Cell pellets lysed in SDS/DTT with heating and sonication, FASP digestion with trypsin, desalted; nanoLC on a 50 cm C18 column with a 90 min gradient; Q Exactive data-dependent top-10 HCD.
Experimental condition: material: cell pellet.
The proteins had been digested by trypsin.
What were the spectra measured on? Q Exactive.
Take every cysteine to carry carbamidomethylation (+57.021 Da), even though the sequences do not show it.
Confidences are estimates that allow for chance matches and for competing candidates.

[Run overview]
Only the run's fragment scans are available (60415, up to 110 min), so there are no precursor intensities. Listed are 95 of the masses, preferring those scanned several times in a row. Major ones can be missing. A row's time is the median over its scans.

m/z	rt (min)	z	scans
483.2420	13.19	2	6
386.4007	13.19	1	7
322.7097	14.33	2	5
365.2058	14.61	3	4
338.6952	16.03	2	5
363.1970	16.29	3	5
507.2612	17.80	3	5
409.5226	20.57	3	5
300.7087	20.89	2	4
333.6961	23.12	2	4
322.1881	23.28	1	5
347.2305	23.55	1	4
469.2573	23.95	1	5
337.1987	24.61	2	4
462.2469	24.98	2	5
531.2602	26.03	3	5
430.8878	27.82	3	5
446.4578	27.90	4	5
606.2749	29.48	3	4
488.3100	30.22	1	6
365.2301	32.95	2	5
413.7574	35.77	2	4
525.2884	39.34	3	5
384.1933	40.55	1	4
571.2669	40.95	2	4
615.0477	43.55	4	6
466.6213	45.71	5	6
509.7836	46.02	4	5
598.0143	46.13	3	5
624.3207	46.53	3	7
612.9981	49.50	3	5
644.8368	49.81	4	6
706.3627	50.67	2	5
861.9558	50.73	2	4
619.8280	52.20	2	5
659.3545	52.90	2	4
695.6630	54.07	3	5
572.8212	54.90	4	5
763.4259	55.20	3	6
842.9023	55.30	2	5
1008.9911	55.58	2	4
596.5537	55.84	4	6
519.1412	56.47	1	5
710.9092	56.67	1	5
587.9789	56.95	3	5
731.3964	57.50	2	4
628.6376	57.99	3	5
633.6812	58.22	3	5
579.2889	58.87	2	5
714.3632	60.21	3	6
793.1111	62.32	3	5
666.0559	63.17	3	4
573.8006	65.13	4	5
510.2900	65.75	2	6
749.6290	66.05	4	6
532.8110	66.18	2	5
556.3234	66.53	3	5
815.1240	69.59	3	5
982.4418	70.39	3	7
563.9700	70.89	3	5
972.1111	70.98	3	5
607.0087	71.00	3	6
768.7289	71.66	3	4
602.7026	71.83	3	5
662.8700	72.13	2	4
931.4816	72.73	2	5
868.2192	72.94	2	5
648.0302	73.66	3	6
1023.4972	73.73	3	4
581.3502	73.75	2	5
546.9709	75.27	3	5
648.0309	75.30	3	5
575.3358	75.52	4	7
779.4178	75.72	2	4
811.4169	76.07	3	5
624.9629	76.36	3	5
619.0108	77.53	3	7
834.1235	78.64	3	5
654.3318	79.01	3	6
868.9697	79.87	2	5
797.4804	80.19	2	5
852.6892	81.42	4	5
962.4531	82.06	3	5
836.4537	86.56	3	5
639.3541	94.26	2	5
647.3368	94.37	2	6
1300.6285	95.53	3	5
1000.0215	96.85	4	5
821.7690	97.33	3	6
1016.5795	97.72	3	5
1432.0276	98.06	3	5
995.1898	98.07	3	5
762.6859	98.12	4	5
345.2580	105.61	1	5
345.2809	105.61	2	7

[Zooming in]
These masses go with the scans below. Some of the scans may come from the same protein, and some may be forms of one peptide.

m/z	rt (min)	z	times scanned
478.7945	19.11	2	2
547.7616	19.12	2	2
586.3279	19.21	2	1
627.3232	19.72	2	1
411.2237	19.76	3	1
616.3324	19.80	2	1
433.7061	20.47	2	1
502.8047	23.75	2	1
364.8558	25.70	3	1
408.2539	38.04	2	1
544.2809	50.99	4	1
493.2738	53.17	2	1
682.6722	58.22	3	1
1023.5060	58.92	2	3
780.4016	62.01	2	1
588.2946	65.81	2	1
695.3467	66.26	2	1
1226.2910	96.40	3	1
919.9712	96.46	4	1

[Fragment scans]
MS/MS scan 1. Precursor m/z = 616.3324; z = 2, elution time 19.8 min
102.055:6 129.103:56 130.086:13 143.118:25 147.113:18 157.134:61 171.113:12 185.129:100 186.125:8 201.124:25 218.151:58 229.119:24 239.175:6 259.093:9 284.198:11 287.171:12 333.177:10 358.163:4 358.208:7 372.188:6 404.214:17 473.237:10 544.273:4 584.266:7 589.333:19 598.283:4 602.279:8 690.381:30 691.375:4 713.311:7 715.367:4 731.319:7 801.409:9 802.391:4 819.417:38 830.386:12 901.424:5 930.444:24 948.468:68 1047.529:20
Annotated peaks: 147.113 [y1 +K] | 218.151 [y2 +A] | 333.177 [y3 +D] | 404.214 [y4 +A] | 589.333 [y6 +GK] | 690.381 [y7 +T] | 819.417 [y8 +E] | 948.468 [y9 +E] | 1047.529 [y10 +V] | 185.129 [b2 +LA] | 284.198 [b3 +V] | 129.103 [y1-H2O] | 130.086 [y1-NH3] | 201.124 [y2-NH3] | 801.409 [y8-H2O] | 802.391 [y8-NH3] | 157.134 [a2] | 143.118 [int AV-CO] | 171.113 [int AV] | 186.125 [int GK] | 229.119 [int VE] | 259.093 [int EE] | 287.171 [int TGK] | 358.163 [int VEE] | 358.208 [int TGKA] | 372.188 [int GKAD] | 102.055 [imm. E]
Ranking:
#1 LAVEETGKADAK (0.99)

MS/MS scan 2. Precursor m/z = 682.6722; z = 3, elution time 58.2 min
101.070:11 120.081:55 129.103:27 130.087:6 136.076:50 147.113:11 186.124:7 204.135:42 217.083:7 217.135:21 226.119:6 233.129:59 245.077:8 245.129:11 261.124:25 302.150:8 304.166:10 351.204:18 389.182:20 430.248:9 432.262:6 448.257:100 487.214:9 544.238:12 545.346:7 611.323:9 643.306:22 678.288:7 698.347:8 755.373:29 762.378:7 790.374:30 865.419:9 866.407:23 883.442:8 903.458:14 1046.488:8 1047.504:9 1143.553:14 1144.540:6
Annotated peaks: 147.113 [y1 +K] | 204.135 [y2 +G] | 351.204 [y3 +F] | 448.257 [y4 +P] | 611.323 [y5 +Y] | 698.347 [y6 +S] | 755.373 [y7 +G] | 883.442 [y8 +Q] | 1046.488 [y9 +Y] | 1143.553 [y10 +P] | 245.077 [b2 +DE] | 487.214 [b4 +NK] | 544.238 [b5 +G] | 643.306 [b6 +V] | 790.374 [b7 +F] | 903.458 [b8 +I] | 129.103 [y1-H2O] | 130.087 [y1-NH3] | 186.124 [y2-H2O] | 430.248 [y4-H2O] | 865.419 [y8-H2O] | 866.407 [y8-NH3] | 217.083 [a2] | 762.378 [a7] | 217.135 [int PF-CO] | 233.129 [int PY-CO] | 245.129 [int PF] | 261.124 [int PY] | 302.150 [int PFG] | 304.166 [int GVF] | 389.182 [int PYQ] | 432.262 [int KGVF] | 101.070 [imm. Q] | 120.081 [imm. F] | 136.076 [imm. Y]
Ranking:
#1 DENKGVFIPYQGSYPFGK (0.99)

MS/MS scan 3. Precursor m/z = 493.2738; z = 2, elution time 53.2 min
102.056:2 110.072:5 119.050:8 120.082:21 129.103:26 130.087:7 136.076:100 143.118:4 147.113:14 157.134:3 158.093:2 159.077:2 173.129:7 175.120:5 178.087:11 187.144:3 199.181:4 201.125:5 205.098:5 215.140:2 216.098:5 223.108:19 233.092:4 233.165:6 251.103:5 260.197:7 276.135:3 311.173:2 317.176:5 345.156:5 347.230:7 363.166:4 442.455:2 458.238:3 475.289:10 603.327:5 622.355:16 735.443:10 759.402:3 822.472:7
Annotated peaks: 147.113 [y1 +K] | 260.197 [y2 +L] | 347.230 [y3 +S] | 475.289 [y5 +GA] | 622.355 [y6 +F] | 735.443 [y7 +L] | 822.472 [y8 +S] | 251.103 [b2 +YS] | 129.103 [y1-H2O] | 130.087 [y1-NH3] | 201.125 [y4-NH3++] | 233.092 [b2-H2O] | 223.108 [a2] | 159.077 [int AS] | 205.098 [int FG] | 216.098 [int GAS] | 276.135 [int FGA] | 363.166 [int FGAS] | 120.082 [imm. F] | 136.076 [imm. Y]
Ranking:
#1 YSLFGASLK (0.99)

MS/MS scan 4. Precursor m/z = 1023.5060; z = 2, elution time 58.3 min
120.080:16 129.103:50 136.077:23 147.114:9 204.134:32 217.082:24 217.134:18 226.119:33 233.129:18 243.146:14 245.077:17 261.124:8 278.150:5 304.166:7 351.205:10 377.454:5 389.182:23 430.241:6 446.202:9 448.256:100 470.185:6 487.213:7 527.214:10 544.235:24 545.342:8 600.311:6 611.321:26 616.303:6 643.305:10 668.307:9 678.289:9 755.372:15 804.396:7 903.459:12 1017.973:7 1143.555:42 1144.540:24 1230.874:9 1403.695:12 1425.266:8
The same neutral mass as scan 2, at another charge and at about the same time. Shared peaks include scan 2's b8, y1, y2, y3, y4, y5, y7 and y10.
Annotated peaks: 147.114 [y1 +K] | 204.134 [y2 +G] | 351.205 [y3 +F] | 448.256 [y4 +P] | 611.321 [y5 +Y] | 755.372 [y7 +GS] | 1143.555 [y10 +PYQ] | 1403.695 [y12 +FI] | 245.077 [b2 +DE] | 487.213 [b4 +NK] | 544.235 [b5 +G] | 643.305 [b6 +V] | 903.459 [b8 +FI] | 129.103 [y1-H2O] | 470.185 [b4-NH3] | 527.214 [b5-NH3] | 217.082 [a2] | 233.129 [int PY-CO] | 243.146 [int NK] | 261.124 [int PY] | 304.166 [int GVF] | 389.182 [int PYQ] | 446.202 [int PYQG] | 120.080 [imm. F] | 136.077 [imm. Y]
Ranking:
#1 DENKGVFIPYQGSYPFGK (0.99)

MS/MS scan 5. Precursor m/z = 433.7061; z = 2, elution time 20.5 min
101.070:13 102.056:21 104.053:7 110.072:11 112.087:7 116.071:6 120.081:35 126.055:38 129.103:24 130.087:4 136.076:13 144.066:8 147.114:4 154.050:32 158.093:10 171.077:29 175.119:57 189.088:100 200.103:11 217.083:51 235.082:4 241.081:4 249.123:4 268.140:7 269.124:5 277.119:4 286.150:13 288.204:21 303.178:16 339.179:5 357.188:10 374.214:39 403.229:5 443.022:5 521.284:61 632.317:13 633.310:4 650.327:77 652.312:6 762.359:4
Annotated peaks: 175.119 [y1 +R] | 303.178 [y2 +Q] | 374.214 [y3 +A] | 521.284 [y4 +F] | 650.327 [y5 +E] | 217.083 [b2 +SE] | 158.093 [y1-NH3] | 286.150 [y2-NH3] | 357.188 [y3-NH3] | 632.317 [y5-H2O] | 189.088 [a2] | 200.103 [int AQ] | 249.123 [int EF-CO] | 277.119 [int EF] | 101.070 [imm. Q] | 102.056 [imm. E] | 112.087 [imm. R-NH3] | 120.081 [imm. F]
Ranking:
#1 SEEFAQR (0.99)

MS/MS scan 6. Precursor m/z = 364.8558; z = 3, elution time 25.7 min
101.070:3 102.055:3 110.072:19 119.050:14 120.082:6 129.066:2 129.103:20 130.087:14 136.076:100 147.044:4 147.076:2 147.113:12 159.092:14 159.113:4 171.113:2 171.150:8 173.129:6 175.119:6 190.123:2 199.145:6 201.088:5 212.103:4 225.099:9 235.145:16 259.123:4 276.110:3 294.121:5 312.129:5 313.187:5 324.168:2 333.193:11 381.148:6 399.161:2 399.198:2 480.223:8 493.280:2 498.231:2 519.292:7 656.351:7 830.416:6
Annotated peaks: 147.113 [y1 +K] | 333.193 [y2 +W] | 519.292 [y4 +SV] | 656.351 [y5 +H] | 830.416 [y7 +SS] | 129.103 [y1-H2O] | 130.087 [y1-NH3] | 235.145 [a2] | 225.099 [int SH] | 294.121 [int SSH-H2O] | 312.129 [int SSH] | 324.168 [int HSV] | 399.161 [int SSHS] | 110.072 [imm. H] | 136.076 [imm. Y] | 159.092 [imm. W]
Ranking:
#1 YVSSHSVWK (0.99)

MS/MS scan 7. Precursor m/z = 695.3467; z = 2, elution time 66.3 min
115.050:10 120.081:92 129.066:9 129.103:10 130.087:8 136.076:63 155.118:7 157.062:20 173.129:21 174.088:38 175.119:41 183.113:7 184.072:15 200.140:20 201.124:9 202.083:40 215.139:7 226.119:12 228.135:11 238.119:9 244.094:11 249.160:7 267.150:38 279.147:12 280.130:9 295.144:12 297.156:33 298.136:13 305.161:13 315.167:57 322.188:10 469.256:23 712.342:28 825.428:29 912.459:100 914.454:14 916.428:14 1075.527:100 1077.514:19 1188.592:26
Annotated peaks: 175.119 [y1 +R] | 322.188 [y2 +F] | 469.256 [y3 +F] | 712.342 [y5 +NE] | 825.428 [y6 +L] | 912.459 [y7 +S] | 1075.527 [y8 +Y] | 202.083 [b2 +NS] | 315.167 [b3 +L] | 305.161 [y2-NH3] | 184.072 [b2-H2O] | 297.156 [b3-H2O] | 174.088 [a2] | 173.129 [int SL-CO] | 183.113 [int SL-H2O] | 200.140 [int LN-CO] | 201.124 [int SL] | 228.135 [int LN] | 244.094 [int NE] | 267.150 [int FF-CO] | 295.144 [int FF] | 120.081 [imm. F] | 136.076 [imm. Y]
Ranking:
#1 NSLYSLNEFFR (0.99)

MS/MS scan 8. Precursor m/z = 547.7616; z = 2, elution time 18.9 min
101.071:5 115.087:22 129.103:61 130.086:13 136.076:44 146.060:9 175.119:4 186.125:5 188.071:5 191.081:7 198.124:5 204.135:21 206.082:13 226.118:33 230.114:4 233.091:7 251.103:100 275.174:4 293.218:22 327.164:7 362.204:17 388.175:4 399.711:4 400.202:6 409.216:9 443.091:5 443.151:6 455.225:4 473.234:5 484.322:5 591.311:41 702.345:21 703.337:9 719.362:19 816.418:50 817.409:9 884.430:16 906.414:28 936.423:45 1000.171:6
Annotated peaks: 204.135 [y2 +GK] | 275.174 [y3 +A] | 362.204 [y4 +S] | 591.311 [y6 +TQ] | 719.362 [y7 +Q] | 816.418 [y8 +P] | 129.103 [y1-H2O] | 130.086 [y1-NH3] | 186.125 [y2-H2O] | 473.234 [y5-NH3] | 702.345 [y7-NH3] | 399.711 [y8-H2O++] | 400.202 [y8-NH3++] | 251.103 [a2] | 198.124 [int PQ-CO] | 226.118 [int PQ] | 230.114 [int QT] | 455.225 [int PQTQ] | 101.071 [imm. Q] | 136.076 [imm. Y]
Ranking:
#1 DYPQTQSAGK (0.99)

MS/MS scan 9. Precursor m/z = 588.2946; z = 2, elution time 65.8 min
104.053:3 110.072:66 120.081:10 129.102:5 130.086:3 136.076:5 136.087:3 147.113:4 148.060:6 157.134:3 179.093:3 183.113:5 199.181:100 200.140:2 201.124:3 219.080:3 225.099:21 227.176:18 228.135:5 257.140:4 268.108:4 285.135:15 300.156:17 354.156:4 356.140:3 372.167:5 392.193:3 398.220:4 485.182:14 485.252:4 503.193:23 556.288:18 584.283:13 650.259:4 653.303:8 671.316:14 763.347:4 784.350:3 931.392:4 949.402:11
Annotated peaks: 148.060 [y1 +E] | 503.193 [y4 +HSM] | 650.259 [y5 +F] | 763.347 [y6 +L] | 949.402 [y8 +AD] | 227.176 [b2 +LI] | 485.182 [y4-H2O] | 931.392 [y8-H2O] | 199.181 [a2] | 219.080 [int SM] | 225.099 [int HS] | 257.140 [int FH-CO] | 285.135 [int FH] | 300.156 [int IAD] | 354.156 [int FHS-H2O] | 356.140 [int HSM] | 372.167 [int FHS] | 398.220 [int LFH] | 485.252 [int LFHS] | 104.053 [imm. M] | 110.072 [imm. H] | 120.081 [imm. F]
Ranking:
#1 LIADLFHSME (0.99)

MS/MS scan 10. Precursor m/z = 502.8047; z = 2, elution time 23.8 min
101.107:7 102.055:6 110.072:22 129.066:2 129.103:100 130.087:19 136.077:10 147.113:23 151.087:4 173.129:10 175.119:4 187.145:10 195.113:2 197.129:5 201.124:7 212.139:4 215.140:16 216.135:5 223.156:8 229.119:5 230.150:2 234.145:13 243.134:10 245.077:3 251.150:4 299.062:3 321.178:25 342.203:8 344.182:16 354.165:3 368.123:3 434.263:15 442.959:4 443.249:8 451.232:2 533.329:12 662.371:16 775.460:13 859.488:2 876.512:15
Annotated peaks: 147.113 [y1 +K] | 234.145 [y2 +S] | 321.178 [y3 +S] | 434.263 [y4 +L] | 533.329 [y5 +V] | 662.371 [y6 +E] | 775.460 [y7 +I] | 876.512 [y8 +T] | 230.150 [b2 +KT] | 129.103 [y1-H2O] | 130.087 [y1-NH3] | 216.135 [y2-H2O] | 859.488 [y8-NH3] | 212.139 [b2-H2O] | 101.107 [a1] | 342.203 [int IEV] | 344.182 [int TIE] | 443.249 [int TIEV] | 102.055 [imm. E]
Ranking:
#1 KTIEVLSSK (0.99)

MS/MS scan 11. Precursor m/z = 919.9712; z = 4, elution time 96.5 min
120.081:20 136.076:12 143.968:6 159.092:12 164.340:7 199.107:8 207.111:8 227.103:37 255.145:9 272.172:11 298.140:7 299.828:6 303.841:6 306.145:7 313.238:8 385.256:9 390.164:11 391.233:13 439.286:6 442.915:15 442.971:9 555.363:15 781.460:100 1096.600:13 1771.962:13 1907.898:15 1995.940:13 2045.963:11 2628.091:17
Annotated peaks: 272.172 [y2 +PR] | 385.256 [y3 +L] | 555.363 [y5 +AV] | 781.460 [y7 +PE] | 391.233 [y7++] | 1096.600 [y10 +SDI] | 255.145 [y2-NH3] | 199.107 [int PE-CO] | 227.103 [int PE] | 298.140 [int PEA] | 306.145 [int YAA] | 390.164 [int PEY] | 120.081 [imm. F] | 136.076 [imm. Y] | 159.092 [imm. W]
Ranking:
#1 IEEALYAALPEYIDQDWVNLSFSDIPEAVLPR (0.60)
#2 none of these (0.40)

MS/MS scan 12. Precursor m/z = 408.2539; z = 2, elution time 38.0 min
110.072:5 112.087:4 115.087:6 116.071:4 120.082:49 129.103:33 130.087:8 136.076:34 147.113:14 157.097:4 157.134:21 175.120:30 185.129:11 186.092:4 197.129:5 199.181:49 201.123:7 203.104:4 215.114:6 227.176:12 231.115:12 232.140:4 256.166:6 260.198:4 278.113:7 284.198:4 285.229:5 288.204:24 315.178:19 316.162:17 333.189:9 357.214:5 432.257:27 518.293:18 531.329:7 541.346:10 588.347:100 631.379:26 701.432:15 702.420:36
Annotated peaks: 175.120 [y1 +R] | 288.204 [y2 +I] | 518.293 [y4 +TE] | 631.379 [y5 +I] | 702.420 [y6 +A] | 185.129 [b2 +IA] | 157.134 [a2] | 112.087 [imm. R-NH3]
Ranking:
#1 IAITEIR (0.98)
Another precursor seems to contribute: LLGVVTGR/2 at m/z 407.76, with 227.176 [b2] | 232.140 [y2] | 284.198 [b3] | 333.189 [y3] | 432.257 [y4] | 531.329 [y5] | 588.347 [y6] | 701.432 [y7]

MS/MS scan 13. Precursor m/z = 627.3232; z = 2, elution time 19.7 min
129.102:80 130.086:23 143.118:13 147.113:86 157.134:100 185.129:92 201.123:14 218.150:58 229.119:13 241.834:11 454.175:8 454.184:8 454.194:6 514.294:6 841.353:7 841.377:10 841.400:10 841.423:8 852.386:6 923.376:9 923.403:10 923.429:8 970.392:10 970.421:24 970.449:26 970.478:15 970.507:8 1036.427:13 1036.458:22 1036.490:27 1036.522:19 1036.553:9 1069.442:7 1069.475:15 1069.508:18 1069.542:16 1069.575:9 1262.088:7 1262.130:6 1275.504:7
Annotated peaks: 147.113 [y1 +K] | 218.150 [y2 +A] | 841.400 [y8] | 970.449 [y9 +E] | 1069.508 [y10 +V] | 185.129 [b2 +LA] | 1036.490 [b10] | 129.102 [y1-H2O] | 130.086 [y1-NH3] | 201.123 [y2-NH3] | 157.134 [a2] | 229.119 [int VE]
Ranking:
#1 LAVEETGKADAK plus a sodium ion in place of a proton (+21.982 Da), site not determined (0.40)
#2 none of these (0.60)

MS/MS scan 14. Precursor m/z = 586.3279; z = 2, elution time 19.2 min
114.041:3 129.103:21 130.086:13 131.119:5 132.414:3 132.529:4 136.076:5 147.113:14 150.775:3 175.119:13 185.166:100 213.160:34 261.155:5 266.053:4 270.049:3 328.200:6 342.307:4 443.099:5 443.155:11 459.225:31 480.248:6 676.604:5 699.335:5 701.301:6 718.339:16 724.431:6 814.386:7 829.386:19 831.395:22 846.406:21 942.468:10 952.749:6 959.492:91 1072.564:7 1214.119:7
Annotated peaks: 147.113 [y1 +K] | 261.155 [y2 +N] | 718.339 [y6] | 846.406 [y7 +Q] | 959.492 [y8 +L] | 480.248 [y8++] | 1072.564 [y9 +I] | 213.160 [b2 +VI] | 129.103 [y1-H2O] | 130.086 [y1-NH3] | 829.386 [y7-NH3] | 942.468 [y8-NH3] | 185.166 [a2]
Ranking:
#1 VILQGRDENK (0.98)

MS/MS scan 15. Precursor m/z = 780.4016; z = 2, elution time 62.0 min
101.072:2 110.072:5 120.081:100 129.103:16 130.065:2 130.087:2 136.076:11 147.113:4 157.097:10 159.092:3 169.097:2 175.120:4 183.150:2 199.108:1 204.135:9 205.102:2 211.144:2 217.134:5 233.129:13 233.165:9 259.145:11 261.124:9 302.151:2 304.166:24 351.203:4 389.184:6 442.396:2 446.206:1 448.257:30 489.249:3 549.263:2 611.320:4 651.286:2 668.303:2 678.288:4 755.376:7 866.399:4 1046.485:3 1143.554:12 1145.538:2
Relative to scan 2, this peptide measures about 486.21 Da lighter. The peaks in common include that scan's y1, y2, y3, y4, y5, y7 and y10. Shifted by that mass: scan 2's b6 to 157.097 (b2 here), b7 to 304.166 (b3 here).
Annotated peaks: 147.113 [y1 +K] | 204.135 [y2 +G] | 351.203 [y3 +F] | 448.257 [y4 +P] | 611.320 [y5 +Y] | 755.376 [y7 +GS] | 1143.554 [y10 +PYQ] | 157.097 [b2 +GV] | 304.166 [b3 +F] | 130.087 [y1-NH3] | 866.399 [y8-NH3] | 129.103 [a2] | 183.150 [int IP-CO] | 211.144 [int IP] | 233.129 [int PY-CO] | 261.124 [int PY] | 302.151 [int PFG] | 389.184 [int PYQ] | 446.206 [int PYQG] | 101.072 [imm. Q] | 120.081 [imm. F] | 136.076 [imm. Y]
Ranking:
#1 GVFIPYQGSYPFGK (0.99)

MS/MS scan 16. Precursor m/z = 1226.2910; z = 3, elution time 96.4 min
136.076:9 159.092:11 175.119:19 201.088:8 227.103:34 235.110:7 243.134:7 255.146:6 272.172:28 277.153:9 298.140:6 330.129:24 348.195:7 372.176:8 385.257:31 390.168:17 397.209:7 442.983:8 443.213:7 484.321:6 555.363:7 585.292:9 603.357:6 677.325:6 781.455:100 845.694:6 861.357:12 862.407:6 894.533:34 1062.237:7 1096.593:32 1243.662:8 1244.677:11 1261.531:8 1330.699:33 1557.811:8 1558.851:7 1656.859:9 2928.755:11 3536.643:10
Annotated peaks: 175.119 [y1 +R] | 272.172 [y2 +P] | 385.257 [y3 +L] | 484.321 [y4 +V] | 555.363 [y5 +A] | 781.455 [y7 +PE] | 894.533 [y8 +I] | 1096.593 [y10 +SD] | 1243.662 [y11 +F] | 1330.699 [y12 +S] | 1557.811 [y14 +NL] | 243.134 [b2 +IE] | 372.176 [b3 +E] | 443.213 [b4 +A] | 255.146 [y2-NH3] | 201.088 [int EA] | 227.103 [int PE] | 277.153 [int LY] | 298.140 [int PEA] | 330.129 [int EEA] | 390.168 [int PEY] | 397.209 [int PEAV] | 136.076 [imm. Y] | 159.092 [imm. W]
Ranking:
#1 IEEALYAALPEYIDQDWVNLSFSDIPEAVLPR (0.90)

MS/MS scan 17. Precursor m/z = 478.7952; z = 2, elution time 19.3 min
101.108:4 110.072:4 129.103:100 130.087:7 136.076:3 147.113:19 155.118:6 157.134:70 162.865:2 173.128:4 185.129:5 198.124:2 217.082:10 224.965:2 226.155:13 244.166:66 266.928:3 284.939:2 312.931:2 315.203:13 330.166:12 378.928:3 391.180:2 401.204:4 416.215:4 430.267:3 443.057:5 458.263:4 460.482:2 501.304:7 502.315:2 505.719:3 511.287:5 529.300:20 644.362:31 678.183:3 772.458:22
Annotated peaks: 147.113 [y1 +K] | 244.166 [y2 +P] | 315.203 [y3 +A] | 644.362 [y6 +SEI] | 772.458 [y7 +K] | 185.129 [b2 +AI] | 529.300 [b5 +KSE] | 129.103 [y1-H2O] | 130.087 [y1-NH3] | 226.155 [y2-H2O] | 511.287 [b5-H2O] | 157.134 [a2] | 501.304 [a5] | 217.082 [int SE] | 330.166 [int SEI] | 401.204 [int SEIA] | 458.263 [int IKSE] | 101.108 [imm. K]
Ranking:
#1 AIKSEIAPK (0.99)

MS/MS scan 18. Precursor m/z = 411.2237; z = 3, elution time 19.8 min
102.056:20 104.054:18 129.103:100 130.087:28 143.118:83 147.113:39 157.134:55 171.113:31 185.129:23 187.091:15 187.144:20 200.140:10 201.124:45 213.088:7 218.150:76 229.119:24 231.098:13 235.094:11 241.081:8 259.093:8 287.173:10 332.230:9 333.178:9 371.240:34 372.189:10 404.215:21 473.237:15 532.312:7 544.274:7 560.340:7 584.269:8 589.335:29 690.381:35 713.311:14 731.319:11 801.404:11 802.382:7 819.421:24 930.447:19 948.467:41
The same neutral mass as scan 1, at another charge and at about the same time. The peaks in common include that scan's y1, y2, y3, y4, y6, y7, y8 and y9.
Annotated peaks: 147.113 [y1 +K] | 218.150 [y2 +A] | 333.178 [y3 +D] | 404.215 [y4 +A] | 532.312 [y5 +K] | 589.335 [y6 +G] | 690.381 [y7 +T] | 819.421 [y8 +E] | 948.467 [y9 +E] | 185.129 [b2 +LA] | 129.103 [y1-H2O] | 130.087 [y1-NH3] | 200.140 [y2-H2O] | 201.124 [y2-NH3] | 930.447 [y9-H2O] | 157.134 [a2] | 143.118 [int AV-CO] | 171.113 [int AV] | 213.088 [int ET-H2O] | 229.119 [int VE] | 231.098 [int ET] | 241.081 [int EE-H2O] | 259.093 [int EE] | 287.173 [int TGK] | 372.189 [int GKAD] | 102.056 [imm. E]
Ranking:
#1 LAVEETGKADAK (0.99)

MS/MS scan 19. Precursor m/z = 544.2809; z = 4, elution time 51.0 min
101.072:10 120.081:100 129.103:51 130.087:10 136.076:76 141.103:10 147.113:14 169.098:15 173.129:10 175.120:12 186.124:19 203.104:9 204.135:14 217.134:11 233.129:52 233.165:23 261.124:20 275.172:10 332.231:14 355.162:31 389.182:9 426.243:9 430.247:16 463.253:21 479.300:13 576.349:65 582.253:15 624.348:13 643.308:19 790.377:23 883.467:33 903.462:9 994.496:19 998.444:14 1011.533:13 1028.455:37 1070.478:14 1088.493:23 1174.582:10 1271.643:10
Compared with scan 4, the neutral mass is about 128.10 Da heavier. The peaks in common include that scan's b6, b8 and y1. Shifted by that mass: scan 4's y2 to 332.231 (y3 here), y3 to 479.300 (y4 here), y4 to 576.349 (y5 here), y7 to 883.467 (y8 here), y10 to 1271.643 (y11 here).
Annotated peaks: 147.113 [y1 +K] | 332.231 [y3 +GK] | 479.300 [y4 +F] | 576.349 [y5 +P] | 883.467 [y8 +GSY] | 1011.533 [y9 +Q] | 1174.582 [y10 +Y] | 1271.643 [y11 +P] | 643.308 [b6] | 790.377 [b7 +F] | 903.462 [b8 +I] | 129.103 [y1-H2O] | 130.087 [y1-NH3] | 994.496 [y9-NH3] | 186.124 [int KG] | 233.129 [int PY-CO] | 261.124 [int PY] | 389.182 [int PYQ] | 430.247 [int PFGK] | 101.072 [imm. Q] | 120.081 [imm. F] | 136.076 [imm. Y]
Ranking:
#1 DENKGVFIPYQGSYPFGKK (0.99)

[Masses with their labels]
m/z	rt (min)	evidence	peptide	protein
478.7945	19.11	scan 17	AIKSEIAPK	phosphoserine phosphatase (A0A0B7GUH7)
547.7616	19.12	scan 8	DYPQTQSAGK	phosphoserine phosphatase (A0A0B7GUH7)
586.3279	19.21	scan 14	VILQGRDENK	phosphoserine phosphatase (A0A0B7GUH7)
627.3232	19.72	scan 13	LAVEETGKADAK with a sodium ion in place of a proton (+21.982 Da) (unlocalised) (only a guess)	phosphoserine phosphatase (A0A0B7GUH7), if the peptide is right
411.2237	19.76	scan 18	LAVEETGKADAK	phosphoserine phosphatase (A0A0B7GUH7)
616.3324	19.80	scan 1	LAVEETGKADAK	phosphoserine phosphatase (A0A0B7GUH7)
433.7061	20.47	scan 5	SEEFAQR	Polyprenyl synthetase (A0A0B7GX78)
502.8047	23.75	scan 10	KTIEVLSSK	phosphoserine phosphatase (A0A0B7GUH7)
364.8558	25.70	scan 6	YVSSHSVWK	Glutamyl-tRNA amidotransferase (A0AAE6IU26)
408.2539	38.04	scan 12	IAITEIR	Glutamyl-tRNA amidotransferase (A0AAE6IU26)
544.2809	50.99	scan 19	DENKGVFIPYQGSYPFGKK	phosphoserine phosphatase (A0A0B7GUH7)
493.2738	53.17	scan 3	YSLFGASLK	Glutamyl-tRNA amidotransferase (A0AAE6IU26)
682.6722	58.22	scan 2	DENKGVFIPYQGSYPFGK	phosphoserine phosphatase (A0A0B7GUH7)
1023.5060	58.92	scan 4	DENKGVFIPYQGSYPFGK	phosphoserine phosphatase (A0A0B7GUH7)
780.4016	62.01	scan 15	GVFIPYQGSYPFGK	phosphoserine phosphatase (A0A0B7GUH7)
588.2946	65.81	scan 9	LIADLFHSME	Polyprenyl synthetase (A0A0B7GX78)
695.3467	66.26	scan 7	NSLYSLNEFFR	Glutamyl-tRNA amidotransferase (A0AAE6IU26)
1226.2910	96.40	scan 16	IEEALYAALPEYIDQDWVNLSFSDIPEAVLPR	Polyprenyl synthetase (A0A0B7GX78)
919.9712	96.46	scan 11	IEEALYAALPEYIDQDWVNLSFSDIPEAVLPR (uncertain)	Polyprenyl synthetase (A0A0B7GX78), if the peptide is right

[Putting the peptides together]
- Scans 1, 2, 4, 8, 10, 14, 15, 17, 18 and 19: 8 peptides of phosphoserine phosphatase (FUT82_00625, A0A0B7GUH7, Treponema phagedenis). These scans cover residues 315-324, 327-335 and 384-428 of its 428 residues. Scan 13 may belong here too.
- Scans 3, 6, 7 and 12: 4 peptides of Glutamyl-tRNA amidotransferase (FUT82_09340, A0AAE6IU26, Treponema phagedenis). These scans cover residues 91-99, 117-123, 721-731 and 755-763 of its 807 residues.
- Scans 5, 9 and 16: 3 peptides of Polyprenyl synthetase (TPHV1_60116, A0A0B7GX78, Treponema phagedenis). These scans cover residues 64-70, 74-105 and 397-406 of its 406 residues. Scan 11 may belong here too.